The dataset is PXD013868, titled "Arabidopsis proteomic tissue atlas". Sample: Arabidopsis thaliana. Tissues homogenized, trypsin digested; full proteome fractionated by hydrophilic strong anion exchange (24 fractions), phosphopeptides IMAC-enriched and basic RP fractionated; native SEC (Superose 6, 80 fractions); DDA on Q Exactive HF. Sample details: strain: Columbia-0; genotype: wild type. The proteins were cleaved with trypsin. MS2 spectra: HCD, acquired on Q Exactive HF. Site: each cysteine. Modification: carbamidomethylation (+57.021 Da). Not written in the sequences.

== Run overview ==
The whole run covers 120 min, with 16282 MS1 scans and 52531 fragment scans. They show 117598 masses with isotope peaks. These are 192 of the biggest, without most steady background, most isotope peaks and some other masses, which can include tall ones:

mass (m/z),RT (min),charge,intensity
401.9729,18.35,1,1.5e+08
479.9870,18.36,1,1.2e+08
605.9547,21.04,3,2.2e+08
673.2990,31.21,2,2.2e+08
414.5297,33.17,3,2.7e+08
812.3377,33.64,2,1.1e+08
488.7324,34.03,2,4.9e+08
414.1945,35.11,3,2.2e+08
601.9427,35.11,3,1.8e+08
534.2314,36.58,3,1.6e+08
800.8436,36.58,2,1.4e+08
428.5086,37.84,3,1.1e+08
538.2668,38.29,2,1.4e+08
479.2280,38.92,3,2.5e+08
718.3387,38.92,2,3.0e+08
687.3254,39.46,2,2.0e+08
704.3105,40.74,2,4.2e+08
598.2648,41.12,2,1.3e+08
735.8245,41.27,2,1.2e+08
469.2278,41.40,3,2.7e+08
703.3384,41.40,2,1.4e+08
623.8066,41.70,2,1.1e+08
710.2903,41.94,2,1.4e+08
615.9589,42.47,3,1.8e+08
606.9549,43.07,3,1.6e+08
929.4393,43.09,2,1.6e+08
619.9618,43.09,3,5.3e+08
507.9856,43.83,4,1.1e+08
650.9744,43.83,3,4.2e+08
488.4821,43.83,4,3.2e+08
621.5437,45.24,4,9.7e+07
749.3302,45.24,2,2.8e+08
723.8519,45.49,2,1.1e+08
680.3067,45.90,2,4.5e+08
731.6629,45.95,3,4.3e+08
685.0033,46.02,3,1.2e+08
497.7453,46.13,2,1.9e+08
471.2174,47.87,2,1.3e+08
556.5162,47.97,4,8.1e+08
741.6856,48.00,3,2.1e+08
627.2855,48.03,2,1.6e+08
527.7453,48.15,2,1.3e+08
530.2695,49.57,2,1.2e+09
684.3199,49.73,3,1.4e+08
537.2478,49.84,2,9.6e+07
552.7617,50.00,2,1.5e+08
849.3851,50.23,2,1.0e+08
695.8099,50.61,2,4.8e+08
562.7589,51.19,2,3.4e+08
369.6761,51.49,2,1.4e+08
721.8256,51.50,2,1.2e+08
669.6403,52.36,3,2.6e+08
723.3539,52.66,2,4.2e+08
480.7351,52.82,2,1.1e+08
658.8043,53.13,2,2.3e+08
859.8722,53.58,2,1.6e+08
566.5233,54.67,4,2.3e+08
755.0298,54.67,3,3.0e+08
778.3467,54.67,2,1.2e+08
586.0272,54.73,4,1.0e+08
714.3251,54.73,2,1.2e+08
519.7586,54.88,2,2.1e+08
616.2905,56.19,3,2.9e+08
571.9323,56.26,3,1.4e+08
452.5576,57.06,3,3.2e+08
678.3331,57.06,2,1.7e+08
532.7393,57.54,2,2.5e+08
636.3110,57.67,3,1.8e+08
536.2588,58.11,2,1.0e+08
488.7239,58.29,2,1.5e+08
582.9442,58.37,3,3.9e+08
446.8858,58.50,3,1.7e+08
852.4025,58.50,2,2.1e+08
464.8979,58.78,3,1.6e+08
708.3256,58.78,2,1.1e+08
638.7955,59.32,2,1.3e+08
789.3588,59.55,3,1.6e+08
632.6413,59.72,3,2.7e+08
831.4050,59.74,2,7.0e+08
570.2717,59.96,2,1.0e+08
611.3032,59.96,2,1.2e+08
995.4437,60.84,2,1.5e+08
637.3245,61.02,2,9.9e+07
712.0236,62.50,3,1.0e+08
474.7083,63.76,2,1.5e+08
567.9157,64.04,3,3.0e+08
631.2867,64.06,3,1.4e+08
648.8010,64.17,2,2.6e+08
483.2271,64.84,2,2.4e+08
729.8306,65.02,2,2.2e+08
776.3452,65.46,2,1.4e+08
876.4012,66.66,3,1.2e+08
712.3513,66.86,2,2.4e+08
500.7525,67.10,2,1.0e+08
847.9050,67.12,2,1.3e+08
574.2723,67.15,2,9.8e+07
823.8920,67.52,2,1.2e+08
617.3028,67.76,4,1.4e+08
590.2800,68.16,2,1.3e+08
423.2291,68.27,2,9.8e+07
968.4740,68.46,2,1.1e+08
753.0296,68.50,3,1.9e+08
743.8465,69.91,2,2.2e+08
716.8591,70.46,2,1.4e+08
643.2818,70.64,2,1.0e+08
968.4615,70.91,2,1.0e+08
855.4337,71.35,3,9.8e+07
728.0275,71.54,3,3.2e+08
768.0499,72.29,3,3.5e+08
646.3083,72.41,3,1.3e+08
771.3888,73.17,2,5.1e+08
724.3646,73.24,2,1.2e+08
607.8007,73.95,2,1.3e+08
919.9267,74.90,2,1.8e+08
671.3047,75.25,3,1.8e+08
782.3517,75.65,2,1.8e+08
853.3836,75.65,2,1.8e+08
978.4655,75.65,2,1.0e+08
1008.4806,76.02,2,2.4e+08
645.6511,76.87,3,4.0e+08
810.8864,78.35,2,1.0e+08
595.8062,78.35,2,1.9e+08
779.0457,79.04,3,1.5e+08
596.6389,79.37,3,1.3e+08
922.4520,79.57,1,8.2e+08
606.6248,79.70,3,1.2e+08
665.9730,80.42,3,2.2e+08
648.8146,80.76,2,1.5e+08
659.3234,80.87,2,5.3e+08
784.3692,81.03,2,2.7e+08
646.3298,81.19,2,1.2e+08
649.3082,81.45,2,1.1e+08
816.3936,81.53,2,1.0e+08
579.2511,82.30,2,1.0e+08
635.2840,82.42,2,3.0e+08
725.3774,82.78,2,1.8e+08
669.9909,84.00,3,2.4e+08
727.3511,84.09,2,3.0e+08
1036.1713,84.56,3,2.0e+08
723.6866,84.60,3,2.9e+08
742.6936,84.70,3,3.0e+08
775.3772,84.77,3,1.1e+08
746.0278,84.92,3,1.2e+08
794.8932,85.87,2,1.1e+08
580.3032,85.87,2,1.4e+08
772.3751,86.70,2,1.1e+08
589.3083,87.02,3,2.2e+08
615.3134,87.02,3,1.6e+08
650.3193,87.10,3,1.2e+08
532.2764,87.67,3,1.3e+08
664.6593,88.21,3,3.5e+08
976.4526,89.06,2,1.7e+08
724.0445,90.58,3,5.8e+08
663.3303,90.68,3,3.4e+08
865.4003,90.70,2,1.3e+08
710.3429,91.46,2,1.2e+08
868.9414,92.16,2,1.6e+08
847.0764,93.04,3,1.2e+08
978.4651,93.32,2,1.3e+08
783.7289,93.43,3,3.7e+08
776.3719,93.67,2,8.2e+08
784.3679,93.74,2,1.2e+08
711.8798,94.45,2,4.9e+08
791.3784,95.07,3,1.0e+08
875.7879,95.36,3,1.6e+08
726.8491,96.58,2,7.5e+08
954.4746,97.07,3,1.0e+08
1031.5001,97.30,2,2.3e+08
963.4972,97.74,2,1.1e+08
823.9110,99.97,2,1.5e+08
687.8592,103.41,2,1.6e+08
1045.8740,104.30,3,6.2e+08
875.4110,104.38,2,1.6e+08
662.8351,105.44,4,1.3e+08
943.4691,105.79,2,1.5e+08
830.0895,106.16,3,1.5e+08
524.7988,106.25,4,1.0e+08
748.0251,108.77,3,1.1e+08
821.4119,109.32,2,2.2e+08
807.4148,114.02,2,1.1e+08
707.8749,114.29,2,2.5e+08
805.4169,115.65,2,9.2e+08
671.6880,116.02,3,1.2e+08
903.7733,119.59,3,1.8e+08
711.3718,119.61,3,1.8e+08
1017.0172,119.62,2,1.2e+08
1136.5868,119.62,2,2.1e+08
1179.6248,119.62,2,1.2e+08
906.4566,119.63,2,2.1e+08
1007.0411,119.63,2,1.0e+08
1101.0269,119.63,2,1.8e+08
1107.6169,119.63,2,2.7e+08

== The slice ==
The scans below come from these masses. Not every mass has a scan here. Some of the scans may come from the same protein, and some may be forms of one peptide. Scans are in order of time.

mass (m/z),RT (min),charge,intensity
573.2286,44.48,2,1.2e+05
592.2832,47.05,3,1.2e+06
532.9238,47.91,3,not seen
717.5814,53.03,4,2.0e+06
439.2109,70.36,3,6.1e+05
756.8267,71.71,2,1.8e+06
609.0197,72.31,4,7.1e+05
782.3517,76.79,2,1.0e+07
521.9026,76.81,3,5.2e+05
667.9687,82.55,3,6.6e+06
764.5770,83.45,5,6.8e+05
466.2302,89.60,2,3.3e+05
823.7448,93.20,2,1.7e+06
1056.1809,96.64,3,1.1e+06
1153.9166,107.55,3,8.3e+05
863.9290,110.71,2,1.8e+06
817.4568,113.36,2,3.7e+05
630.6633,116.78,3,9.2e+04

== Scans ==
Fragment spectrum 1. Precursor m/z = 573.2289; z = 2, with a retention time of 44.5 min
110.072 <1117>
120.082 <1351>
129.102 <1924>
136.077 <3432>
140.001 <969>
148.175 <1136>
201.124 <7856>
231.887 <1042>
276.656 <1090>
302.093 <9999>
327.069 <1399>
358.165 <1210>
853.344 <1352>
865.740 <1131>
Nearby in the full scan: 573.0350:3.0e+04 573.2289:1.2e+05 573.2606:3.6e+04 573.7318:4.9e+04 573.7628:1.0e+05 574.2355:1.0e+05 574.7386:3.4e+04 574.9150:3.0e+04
Assignments:
m/z 853.344: y8
m/z 136.077: immonium Y
ID: YECGTESSGR
Estimated confidence: 0.60
Competing matches: none
Protein: hypothetical protein (AT9943_LOCUS13666, A0A7G2ET13), if the peptide is right

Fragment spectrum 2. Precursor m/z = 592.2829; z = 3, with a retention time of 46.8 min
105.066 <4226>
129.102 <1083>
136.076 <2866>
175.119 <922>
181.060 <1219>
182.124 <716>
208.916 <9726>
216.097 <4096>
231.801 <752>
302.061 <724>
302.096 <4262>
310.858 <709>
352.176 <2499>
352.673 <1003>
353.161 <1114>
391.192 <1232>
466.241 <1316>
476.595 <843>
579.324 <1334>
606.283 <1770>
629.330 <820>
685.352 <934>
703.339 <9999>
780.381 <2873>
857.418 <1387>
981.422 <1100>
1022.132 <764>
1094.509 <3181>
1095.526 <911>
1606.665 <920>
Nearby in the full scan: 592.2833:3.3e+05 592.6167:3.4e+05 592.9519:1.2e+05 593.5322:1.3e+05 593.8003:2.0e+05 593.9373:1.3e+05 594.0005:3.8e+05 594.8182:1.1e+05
Assignments:
m/z 175.119: y1
m/z 391.192: y3
m/z 606.283: y5
m/z 703.339: y6
m/z 352.176: y6²⁺
m/z 981.422: y8
m/z 1094.509: y9
m/z 780.381: y14²⁺
m/z 216.097: b2
m/z 136.076: immonium Y
ID: SQGGTHILYDPSQSER
Estimated confidence: 0.90
Competing matches: none
Protein: Uncharacterized protein (AXX17_At2g15630, A0A178W283)

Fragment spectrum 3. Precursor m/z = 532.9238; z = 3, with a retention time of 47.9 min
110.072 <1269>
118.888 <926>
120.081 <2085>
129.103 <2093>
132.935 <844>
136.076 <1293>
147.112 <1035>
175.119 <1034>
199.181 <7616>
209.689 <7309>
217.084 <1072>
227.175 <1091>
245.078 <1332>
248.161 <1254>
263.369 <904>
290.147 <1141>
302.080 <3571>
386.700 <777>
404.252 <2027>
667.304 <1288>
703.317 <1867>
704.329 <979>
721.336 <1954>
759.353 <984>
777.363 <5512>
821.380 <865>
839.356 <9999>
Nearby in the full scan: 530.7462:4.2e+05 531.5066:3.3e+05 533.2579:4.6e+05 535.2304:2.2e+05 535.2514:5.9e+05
Assignments:
m/z 147.112: y1
m/z 248.161: y2
m/z 404.252: y4
m/z 777.363: y7
m/z 721.336: b6
m/z 129.103: y1-H2O
m/z 759.353: y7-H2O
m/z 703.317: b6-H2O
m/z 110.072: immonium H
m/z 120.081: immonium F
m/z 136.076: immonium Y
ID: VYHSSFVDEEGVTK
Estimated confidence: 0.90
Competing matches: none
Protein: Actin-related protein 2/3 complex subunit 3 (ARPC3, Q1ECJ7)

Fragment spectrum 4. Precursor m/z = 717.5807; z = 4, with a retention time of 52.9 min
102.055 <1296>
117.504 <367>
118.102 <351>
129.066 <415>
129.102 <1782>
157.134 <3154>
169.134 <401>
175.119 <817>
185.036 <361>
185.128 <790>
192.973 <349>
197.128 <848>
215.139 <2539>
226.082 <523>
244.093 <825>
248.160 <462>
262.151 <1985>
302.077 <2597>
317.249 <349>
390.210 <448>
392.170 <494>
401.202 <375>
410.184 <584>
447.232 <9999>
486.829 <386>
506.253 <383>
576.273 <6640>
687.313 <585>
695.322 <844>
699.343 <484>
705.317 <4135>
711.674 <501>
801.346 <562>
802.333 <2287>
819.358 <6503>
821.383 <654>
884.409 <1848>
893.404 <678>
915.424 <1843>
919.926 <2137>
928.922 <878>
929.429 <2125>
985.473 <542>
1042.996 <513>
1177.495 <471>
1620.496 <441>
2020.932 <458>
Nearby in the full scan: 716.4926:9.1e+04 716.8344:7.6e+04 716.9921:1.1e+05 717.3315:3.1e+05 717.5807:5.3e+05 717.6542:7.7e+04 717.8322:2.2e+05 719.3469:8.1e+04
Assignments:
m/z 175.119: y1
m/z 262.151: y2
m/z 390.210: y3
m/z 447.232: y4
m/z 215.139: b2
m/z 699.343: b6
m/z 197.128: b2-H2O
m/z 102.055: immonium E
ID: TLHEAFSGCGTIVSCKVATDHM[Oxidation]GQSR with an M+2 precursor
Estimated confidence: 0.50
Competing matches: TLH[Oxidation]EAFSGCGTIVSCKVATDHMGQSR with an M+2 precursor, 0.10
Protein: Polyadenylate-binding protein 4 (PAB4, O22173), if the peptide is right

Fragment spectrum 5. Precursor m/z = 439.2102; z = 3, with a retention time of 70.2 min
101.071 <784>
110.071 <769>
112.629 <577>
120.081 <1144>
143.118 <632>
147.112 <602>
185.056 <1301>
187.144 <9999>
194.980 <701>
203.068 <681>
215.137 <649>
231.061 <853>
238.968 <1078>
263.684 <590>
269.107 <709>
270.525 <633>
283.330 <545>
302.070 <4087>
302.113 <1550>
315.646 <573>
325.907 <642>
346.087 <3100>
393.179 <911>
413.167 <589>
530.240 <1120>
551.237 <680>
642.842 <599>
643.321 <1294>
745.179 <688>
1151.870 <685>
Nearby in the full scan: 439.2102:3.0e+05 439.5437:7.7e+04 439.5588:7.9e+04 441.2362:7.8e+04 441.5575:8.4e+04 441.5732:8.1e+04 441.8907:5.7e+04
Assignments: no ion series assigned
ID: unassigned

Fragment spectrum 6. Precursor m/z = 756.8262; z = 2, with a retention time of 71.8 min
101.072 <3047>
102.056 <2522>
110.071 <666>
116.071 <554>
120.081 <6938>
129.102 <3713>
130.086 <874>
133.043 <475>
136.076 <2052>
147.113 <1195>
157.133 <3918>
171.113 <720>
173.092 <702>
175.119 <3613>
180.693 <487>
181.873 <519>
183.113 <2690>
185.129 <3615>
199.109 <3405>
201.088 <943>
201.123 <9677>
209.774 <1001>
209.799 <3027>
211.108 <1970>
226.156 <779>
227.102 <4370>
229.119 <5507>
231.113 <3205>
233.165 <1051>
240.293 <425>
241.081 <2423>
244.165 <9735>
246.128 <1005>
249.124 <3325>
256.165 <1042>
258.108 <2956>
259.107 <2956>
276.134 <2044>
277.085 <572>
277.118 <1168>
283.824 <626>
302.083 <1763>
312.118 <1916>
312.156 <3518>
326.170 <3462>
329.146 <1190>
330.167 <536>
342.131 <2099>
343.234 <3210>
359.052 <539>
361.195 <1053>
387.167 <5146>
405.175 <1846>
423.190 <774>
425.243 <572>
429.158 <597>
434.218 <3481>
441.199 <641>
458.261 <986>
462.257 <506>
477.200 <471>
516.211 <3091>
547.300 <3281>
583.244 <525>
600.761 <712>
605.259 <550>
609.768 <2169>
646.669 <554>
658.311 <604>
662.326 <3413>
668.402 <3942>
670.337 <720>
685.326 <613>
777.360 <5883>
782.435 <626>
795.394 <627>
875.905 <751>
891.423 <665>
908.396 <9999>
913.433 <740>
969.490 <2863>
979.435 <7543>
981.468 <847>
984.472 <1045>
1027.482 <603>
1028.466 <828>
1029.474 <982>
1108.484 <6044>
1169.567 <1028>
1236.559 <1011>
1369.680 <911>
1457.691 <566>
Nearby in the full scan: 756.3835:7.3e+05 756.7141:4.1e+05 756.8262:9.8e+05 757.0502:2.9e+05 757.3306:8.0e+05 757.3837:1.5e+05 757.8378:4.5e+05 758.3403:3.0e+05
Assignments:
m/z 175.119: y1
m/z 434.218: y3
m/z 547.300: y4
m/z 662.326: y5
m/z 777.360: y6
m/z 908.396: y7
m/z 979.435: y8
m/z 1108.484: y9
m/z 1236.559: y10
m/z 277.118: b2
m/z 405.175: b3
m/z 605.259: b5
m/z 609.768: y10-H2O²⁺
m/z 259.107: b2-H2O
m/z 387.167: b3-H2O
m/z 516.211: b4-H2O
m/z 102.056: a1
m/z 249.124: a2
m/z 329.146: QEA internal
m/z 101.072: immonium Q
m/z 120.081: immonium F
m/z 133.043: immonium C(cam)
ID: EFQEAMDDICVR
Estimated confidence: 0.99
Competing matches: none
Protein: External alternative NAD(P)H-ubiquinone oxidoreductase B2, mitochondrial (NDB2, Q94BV7)
Likely also present: EVTPEVDKTVEEENPLDVPK [z=3] - y1 147.113, b2 229.119, y2 244.165, b3 330.167, y3 343.234, y4 458.261, y6 668.402, y7 782.435, y10 1169.567, y12 1369.680

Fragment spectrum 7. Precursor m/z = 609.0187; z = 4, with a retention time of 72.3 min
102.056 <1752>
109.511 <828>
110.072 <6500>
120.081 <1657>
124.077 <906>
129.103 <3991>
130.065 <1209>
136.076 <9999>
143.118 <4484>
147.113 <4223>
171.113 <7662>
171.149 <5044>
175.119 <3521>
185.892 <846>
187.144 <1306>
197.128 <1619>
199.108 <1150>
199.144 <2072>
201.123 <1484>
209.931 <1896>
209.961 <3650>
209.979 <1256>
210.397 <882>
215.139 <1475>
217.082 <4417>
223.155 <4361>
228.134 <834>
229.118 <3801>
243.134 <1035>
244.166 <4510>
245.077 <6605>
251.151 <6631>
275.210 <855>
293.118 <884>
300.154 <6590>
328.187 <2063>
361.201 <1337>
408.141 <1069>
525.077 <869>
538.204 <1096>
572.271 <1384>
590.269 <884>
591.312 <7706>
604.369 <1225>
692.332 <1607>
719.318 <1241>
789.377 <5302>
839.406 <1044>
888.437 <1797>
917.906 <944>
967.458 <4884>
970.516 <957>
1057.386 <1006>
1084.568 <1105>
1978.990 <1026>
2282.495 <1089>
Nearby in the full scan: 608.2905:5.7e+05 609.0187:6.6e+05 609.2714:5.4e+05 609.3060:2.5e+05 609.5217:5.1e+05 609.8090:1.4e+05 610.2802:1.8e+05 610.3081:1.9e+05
Assignments: no ion series assigned
ID: none found

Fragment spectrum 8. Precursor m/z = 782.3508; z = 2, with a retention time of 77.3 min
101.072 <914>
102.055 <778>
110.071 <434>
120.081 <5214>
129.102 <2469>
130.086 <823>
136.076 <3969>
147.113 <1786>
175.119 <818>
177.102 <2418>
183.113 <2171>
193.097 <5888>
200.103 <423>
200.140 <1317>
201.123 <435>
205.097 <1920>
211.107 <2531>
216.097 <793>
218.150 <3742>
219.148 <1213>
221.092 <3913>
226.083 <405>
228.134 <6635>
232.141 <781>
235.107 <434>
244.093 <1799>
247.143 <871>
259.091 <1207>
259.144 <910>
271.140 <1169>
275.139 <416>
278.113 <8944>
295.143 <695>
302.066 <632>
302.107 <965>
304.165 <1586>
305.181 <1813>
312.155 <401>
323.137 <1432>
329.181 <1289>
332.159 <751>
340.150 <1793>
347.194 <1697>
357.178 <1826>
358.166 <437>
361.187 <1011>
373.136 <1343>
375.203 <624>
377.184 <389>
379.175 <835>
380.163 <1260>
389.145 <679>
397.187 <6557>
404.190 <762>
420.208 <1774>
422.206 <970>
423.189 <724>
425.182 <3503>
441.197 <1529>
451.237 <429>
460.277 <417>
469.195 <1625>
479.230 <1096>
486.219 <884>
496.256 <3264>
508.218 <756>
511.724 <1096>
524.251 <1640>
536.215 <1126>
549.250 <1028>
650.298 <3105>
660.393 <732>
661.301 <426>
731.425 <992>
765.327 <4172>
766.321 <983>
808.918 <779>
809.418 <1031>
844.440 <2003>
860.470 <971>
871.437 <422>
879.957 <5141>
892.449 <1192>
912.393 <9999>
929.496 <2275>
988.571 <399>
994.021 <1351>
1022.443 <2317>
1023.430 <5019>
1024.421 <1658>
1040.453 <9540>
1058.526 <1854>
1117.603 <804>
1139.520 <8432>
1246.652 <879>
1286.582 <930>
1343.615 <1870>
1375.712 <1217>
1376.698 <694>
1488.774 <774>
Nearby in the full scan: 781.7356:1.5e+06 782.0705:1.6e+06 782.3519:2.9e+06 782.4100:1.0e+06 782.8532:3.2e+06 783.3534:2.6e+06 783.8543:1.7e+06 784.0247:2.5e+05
Assignments:
m/z 147.113: y1
m/z 218.150: y2
m/z 305.181: y3
m/z 420.208: y4
m/z 549.250: y5
m/z 650.298: y6
m/z 765.327: y7
m/z 912.393: y8
m/z 1040.453: y9
m/z 1139.520: y10
m/z 1286.582: y11
m/z 1343.615: y12
m/z 221.092: b2
m/z 278.113: b3
m/z 425.182: b4
m/z 524.251: b5
m/z 129.102: y1-H2O
m/z 130.086: y1-NH3
m/z 200.140: y2-H2O
m/z 201.123: y2-NH3
m/z 1022.443: y9-H2O
m/z 1023.430: y9-NH3
m/z 511.724: y9-H2O²⁺
m/z 193.097: a2
m/z 397.187: a4
m/z 496.256: a5
m/z 177.102: GF-CO internal
m/z 205.097: GF internal
m/z 219.148: FV-CO internal
m/z 228.134: VQ internal
m/z 247.143: FV internal
m/z 304.165: GFV internal
m/z 375.203: FVQ internal
m/z 101.072: immonium Q
m/z 102.055: immonium E
m/z 120.081: immonium F
m/z 136.076: immonium Y
ID: GYGFVQFDTEDSAK
Estimated confidence: 0.99
Competing matches: none
Protein: Polyadenylate-binding protein 4 (PAB4, O22173)

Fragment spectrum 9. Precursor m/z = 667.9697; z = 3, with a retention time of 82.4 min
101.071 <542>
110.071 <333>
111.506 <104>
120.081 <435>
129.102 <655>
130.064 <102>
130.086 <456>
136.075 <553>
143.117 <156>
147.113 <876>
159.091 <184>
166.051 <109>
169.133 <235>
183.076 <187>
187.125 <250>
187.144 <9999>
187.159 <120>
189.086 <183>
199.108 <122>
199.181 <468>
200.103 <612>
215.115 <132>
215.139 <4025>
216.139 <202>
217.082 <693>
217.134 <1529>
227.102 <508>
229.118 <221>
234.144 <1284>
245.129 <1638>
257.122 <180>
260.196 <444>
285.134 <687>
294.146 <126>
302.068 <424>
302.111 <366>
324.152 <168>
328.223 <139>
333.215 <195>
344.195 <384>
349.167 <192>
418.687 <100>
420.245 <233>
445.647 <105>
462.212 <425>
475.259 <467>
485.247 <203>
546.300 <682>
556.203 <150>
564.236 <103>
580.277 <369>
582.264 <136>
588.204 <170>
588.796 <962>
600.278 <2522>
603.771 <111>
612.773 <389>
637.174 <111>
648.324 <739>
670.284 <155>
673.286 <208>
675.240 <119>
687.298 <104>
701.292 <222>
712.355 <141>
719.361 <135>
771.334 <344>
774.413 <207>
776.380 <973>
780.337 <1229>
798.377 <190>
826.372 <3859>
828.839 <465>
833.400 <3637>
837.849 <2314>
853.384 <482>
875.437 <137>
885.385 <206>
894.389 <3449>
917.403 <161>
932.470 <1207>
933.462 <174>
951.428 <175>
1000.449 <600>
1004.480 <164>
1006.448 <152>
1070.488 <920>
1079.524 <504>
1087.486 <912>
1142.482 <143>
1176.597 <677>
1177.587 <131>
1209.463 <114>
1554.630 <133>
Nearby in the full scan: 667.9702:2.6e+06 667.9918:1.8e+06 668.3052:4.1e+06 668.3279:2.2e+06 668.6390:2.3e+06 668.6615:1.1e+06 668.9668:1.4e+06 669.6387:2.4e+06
Assignments:
m/z 147.113: y1
m/z 234.144: y2
m/z 333.215: y3
m/z 420.245: y4
m/z 580.277: y5
m/z 853.384: y7
m/z 1000.449: y8
m/z 1087.486: y9
m/z 612.773: y10²⁺
m/z 670.284: y11²⁺
m/z 780.337: y13²⁺
m/z 837.849: y14²⁺
m/z 894.389: y15²⁺
m/z 215.139: b2
m/z 328.223: b3
m/z 129.102: y1-H2O
m/z 130.086: y1-NH3
m/z 418.687: y7-NH3²⁺
m/z 603.771: y10-H2O²⁺
m/z 771.334: y13-H2O²⁺
m/z 828.839: y14-H2O²⁺
m/z 885.385: y15-H2O²⁺
m/z 187.144: a2
m/z 229.118: ID internal
m/z 110.071: immonium H
m/z 120.081: immonium F
m/z 136.075: immonium Y
m/z 159.091: immonium W
ID: TLIDGYDHSFWSCSVSK
Estimated confidence: 0.99
Competing matches: none
Protein: DNA-(apurinic or apyrimidinic site) endonuclease, chloroplastic (ARP, P45951)
Likely also present: HFSLDPEPFVGGAGESDIK [z=3] - y2 260.196, b2 285.134, b4 485.247, b5 600.278, y6 648.324, y7 719.361, y8 776.380, b7 826.372, y9 833.400, y10 932.470, b9 1070.488

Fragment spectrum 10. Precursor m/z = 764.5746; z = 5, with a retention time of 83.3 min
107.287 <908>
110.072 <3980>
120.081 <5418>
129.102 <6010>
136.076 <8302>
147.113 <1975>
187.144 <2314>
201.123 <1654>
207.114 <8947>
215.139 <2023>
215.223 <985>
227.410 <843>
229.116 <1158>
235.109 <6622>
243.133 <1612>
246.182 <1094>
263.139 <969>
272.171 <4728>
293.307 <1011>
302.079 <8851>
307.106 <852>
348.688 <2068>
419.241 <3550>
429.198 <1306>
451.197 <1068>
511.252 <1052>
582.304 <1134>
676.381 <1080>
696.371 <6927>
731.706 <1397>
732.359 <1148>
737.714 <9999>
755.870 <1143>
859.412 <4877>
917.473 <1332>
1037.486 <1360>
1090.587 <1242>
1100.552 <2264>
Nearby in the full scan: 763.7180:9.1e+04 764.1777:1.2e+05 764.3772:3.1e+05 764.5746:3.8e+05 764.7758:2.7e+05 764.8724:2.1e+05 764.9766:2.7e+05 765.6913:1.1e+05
Assignments:
m/z 147.113: y1
m/z 246.182: y2
m/z 696.371: y6
m/z 348.688: y6²⁺
m/z 1090.587: y10
m/z 235.109: b2
m/z 129.102: y1-H2O
m/z 451.197: b4-H2O
m/z 207.114: a2
m/z 187.144: TL-CO internal
m/z 215.139: TL internal
m/z 110.072: immonium H
m/z 120.081: immonium F
m/z 136.076: immonium Y
ID: YAFSGSSGDTSAEFEKDDYTLTLIKPSPIPSHEVK with an M+2 precursor
Estimated confidence: 0.60
Competing matches: none
Protein: Lung seven transmembrane receptor family protein (At1g72480, Q9C9E6), if the peptide is right

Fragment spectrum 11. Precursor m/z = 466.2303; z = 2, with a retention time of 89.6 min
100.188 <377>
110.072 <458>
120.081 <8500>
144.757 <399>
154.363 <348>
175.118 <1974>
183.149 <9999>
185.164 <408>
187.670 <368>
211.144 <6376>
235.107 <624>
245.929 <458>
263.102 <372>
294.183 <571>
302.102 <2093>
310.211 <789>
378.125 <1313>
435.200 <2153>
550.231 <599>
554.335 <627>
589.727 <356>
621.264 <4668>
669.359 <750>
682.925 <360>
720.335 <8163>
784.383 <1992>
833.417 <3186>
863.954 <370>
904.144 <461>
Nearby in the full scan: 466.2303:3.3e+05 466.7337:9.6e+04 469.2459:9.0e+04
Assignments:
m/z 294.183: y2
m/z 554.335: y4
m/z 669.359: y5
m/z 784.383: y6
m/z 263.102: b2
m/z 378.125: b3
m/z 235.107: a2
m/z 120.081: immonium F
ID: FDDFLFK
Estimated confidence: 0.98
Competing matches: none
Protein: Protein root UVB sensitive 5 (RUS5, B6IDH3)

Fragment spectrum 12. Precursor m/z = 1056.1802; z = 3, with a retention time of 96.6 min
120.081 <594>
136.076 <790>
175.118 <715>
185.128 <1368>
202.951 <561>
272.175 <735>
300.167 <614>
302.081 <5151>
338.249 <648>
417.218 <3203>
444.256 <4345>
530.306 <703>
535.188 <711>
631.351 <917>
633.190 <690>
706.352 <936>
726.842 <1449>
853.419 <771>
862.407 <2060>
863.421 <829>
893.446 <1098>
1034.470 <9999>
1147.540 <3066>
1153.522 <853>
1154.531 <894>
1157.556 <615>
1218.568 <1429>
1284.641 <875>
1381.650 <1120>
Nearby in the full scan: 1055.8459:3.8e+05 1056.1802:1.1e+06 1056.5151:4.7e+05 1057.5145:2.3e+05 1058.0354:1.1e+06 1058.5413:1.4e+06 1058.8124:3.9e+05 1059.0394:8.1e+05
Assignments:
m/z 175.118: y1
m/z 417.218: y3
m/z 530.306: y4
m/z 631.351: y5
m/z 862.407: y7
m/z 1034.470: y9
m/z 1147.540: y10
m/z 1218.568: y11
m/z 1381.650: y12
m/z 185.128: b2
m/z 1284.641: b11
m/z 272.175: WL-CO internal
m/z 300.167: WL internal
m/z 136.076: immonium Y
ID: ALATDEWLRVEGTDNIYALGDCATINQR with an M+1 precursor
Estimated confidence: 0.85
Competing matches: ALATDEWLRVEGTDN[Deamidated]IYALGDCATINQR, 0.05
Protein: External alternative NAD(P)H-ubiquinone oxidoreductase B2, mitochondrial (NDB2, Q94BV7)

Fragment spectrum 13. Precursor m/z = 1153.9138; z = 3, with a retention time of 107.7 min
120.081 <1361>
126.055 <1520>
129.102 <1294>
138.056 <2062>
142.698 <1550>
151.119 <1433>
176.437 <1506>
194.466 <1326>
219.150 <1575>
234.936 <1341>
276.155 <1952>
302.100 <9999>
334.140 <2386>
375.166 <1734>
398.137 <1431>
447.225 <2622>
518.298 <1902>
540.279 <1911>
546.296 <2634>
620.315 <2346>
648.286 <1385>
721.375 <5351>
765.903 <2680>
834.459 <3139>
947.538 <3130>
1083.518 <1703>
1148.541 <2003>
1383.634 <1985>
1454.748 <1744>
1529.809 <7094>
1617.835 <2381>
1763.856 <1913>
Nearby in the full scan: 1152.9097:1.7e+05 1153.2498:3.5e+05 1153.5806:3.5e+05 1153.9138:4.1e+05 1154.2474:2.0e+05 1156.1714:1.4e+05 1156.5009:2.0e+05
Assignments:
m/z 276.155: y2
m/z 721.375: y7
m/z 834.459: y8
m/z 947.538: y9
m/z 1529.809: y14
m/z 546.296: b5
m/z 1083.518: b9
m/z 129.102: y1-H2O
m/z 219.150: a2
m/z 518.298: a5
m/z 334.140: FEG internal
m/z 375.166: PNY internal
m/z 447.225: FEGL internal
m/z 540.279: PQTNV internal
m/z 120.081: immonium F
ID: VFEGLPNYYPQTNVAFSPDEQIILTGTSVEK with an M+3 precursor
Estimated confidence: 0.80
Competing matches: VFEGLPNYYPQTN[Deamidated]VAFSPDEQIILTGTSVEK with an M+2 precursor, 0.05
Protein: Uncharacterized protein (AXX17_At2g15630, A0A178W283)

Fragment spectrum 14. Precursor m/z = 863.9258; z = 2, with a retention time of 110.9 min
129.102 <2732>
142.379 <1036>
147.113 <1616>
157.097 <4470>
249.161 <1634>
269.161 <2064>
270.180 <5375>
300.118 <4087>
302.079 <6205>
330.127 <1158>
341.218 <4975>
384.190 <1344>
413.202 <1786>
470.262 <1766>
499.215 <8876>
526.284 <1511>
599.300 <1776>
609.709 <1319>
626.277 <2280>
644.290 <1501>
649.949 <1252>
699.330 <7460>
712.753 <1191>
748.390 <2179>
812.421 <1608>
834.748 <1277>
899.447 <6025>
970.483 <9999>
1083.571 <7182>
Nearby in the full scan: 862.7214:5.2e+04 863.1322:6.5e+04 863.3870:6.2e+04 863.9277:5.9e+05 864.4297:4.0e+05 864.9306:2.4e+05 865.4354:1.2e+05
Assignments:
m/z 269.161: y2
m/z 384.190: y3
m/z 499.215: y4
m/z 699.330: y6
m/z 812.421: y7
m/z 899.447: y8
m/z 970.483: y9
m/z 1083.571: y10
m/z 748.390: y14²⁺
m/z 644.290: b7
m/z 626.277: b7-H2O
m/z 300.118: PSD internal
m/z 413.202: PSDL internal
ID: SGSPSDLLASLSIN[Deamidated]DHL
Estimated confidence: 0.99
Competing matches: none
Protein: Polyadenylate-binding protein 4 (PAB4, O22173)

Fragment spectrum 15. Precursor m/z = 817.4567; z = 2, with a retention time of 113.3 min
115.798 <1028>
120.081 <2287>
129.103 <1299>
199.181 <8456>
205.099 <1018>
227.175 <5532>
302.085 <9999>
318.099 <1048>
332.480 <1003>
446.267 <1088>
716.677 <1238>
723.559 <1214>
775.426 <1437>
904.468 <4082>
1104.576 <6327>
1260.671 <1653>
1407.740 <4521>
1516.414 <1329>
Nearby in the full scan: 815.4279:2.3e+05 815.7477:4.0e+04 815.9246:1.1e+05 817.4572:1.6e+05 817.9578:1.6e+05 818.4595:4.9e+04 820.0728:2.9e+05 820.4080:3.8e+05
Assignments:
m/z 446.267: y4
m/z 775.426: y7
m/z 904.468: y8
m/z 1104.576: y10
m/z 1260.671: y12
m/z 1407.740: y13
m/z 227.175: b2
m/z 129.103: y1-H2O
m/z 199.181: a2
m/z 205.099: FG internal
m/z 120.081: immonium F
ID: IIFGVSLEELSGLEK
Estimated confidence: 0.90
Competing matches: none
Protein: Protein root UVB sensitive 5 (RUS5, B6IDH3)

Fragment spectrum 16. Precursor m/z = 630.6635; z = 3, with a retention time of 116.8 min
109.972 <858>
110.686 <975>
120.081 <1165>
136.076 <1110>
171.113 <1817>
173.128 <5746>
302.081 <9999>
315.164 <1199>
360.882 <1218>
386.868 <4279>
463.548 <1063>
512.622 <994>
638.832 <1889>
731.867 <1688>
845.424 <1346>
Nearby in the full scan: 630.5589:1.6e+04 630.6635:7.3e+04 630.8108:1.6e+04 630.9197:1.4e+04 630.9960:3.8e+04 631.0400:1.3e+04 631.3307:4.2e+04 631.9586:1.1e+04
Assignments:
m/z 638.832: y11²⁺
m/z 731.867: y12²⁺
m/z 845.424: y14²⁺
m/z 315.164: b3
m/z 173.128: a2
ID: SLNLWSLISDVDESRR
Estimated confidence: 0.90
Competing matches: none
Protein: Protein SLOW WALKER 1 (SWA1, O82266)

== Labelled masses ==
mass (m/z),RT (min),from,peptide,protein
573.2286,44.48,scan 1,YECGTESSGR (uncertain),"hypothetical protein (A0A7G2ET13), if the peptide is right"
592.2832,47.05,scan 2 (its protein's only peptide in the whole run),SQGGTHILYDPSQSER,Uncharacterized protein (A0A178W283) (rests on one peptide)
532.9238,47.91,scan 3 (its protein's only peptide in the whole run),VYHSSFVDEEGVTK,ARPC3 (rests on one peptide)
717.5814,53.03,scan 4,TLHEAFSGCGTIVSCKVATDHM[Oxidation]GQSR with an M+2 precursor (only a guess),"PAB4, if the peptide is right"
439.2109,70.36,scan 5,unassigned,-
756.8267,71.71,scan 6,EFQEAMDDICVR,NDB2
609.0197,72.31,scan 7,unassigned,-
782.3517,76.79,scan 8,GYGFVQFDTEDSAK,PAB4
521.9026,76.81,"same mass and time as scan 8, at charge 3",GYGFVQFDTEDSAK,PAB4
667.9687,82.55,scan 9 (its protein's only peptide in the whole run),TLIDGYDHSFWSCSVSK,ARP (rests on one peptide)
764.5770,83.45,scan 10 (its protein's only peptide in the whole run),YAFSGSSGDTSAEFEKDDYTLTLIKPSPIPSHEVK with an M+2 precursor (uncertain),"Lung seven transmembrane receptor family protein (Q9C9E6), if the peptide is right (rests on one peptide)"
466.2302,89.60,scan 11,FDDFLFK,RUS5
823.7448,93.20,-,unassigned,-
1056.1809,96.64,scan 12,ALATDEWLRVEGTDNIYALGDCATINQR with an M+1 precursor,NDB2
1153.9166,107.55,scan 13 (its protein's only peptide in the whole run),VFEGLPNYYPQTNVAFSPDEQIILTGTSVEK with an M+3 precursor (uncertain),Uncharacterized protein (A0A178W283) (rests on one peptide)
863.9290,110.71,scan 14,SGSPSDLLASLSIN[Deamidated]DHL,PAB4
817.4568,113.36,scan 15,IIFGVSLEELSGLEK,RUS5
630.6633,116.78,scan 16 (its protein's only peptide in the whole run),SLNLWSLISDVDESRR,SWA1 (rests on one peptide)

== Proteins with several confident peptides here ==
- Scans 2 and 13: 2 peptides of Uncharacterized protein (AXX17_At2g15630, A0A178W283). These scans cover residues 412-442 and 492-507 of its 649 residues.
- Scans 6 and 12: 2 peptides of External alternative NAD(P)H-ubiquinone oxidoreductase B2, mitochondrial (NDB2, Q94BV7). These scans cover residues 351-378 and 403-414 of its 582 residues.
- Scans 8 and 14: 2 peptides of Polyadenylate-binding protein 4 (PAB4, O22173). These scans cover residues 175-188 and 646-662 of its 662 residues. Scan 4 may belong here too.
- Scans 11 and 15: 2 peptides of Protein root UVB sensitive 5 (RUS5, B6IDH3). These scans cover residues 379-393 and 475-481 of its 509 residues.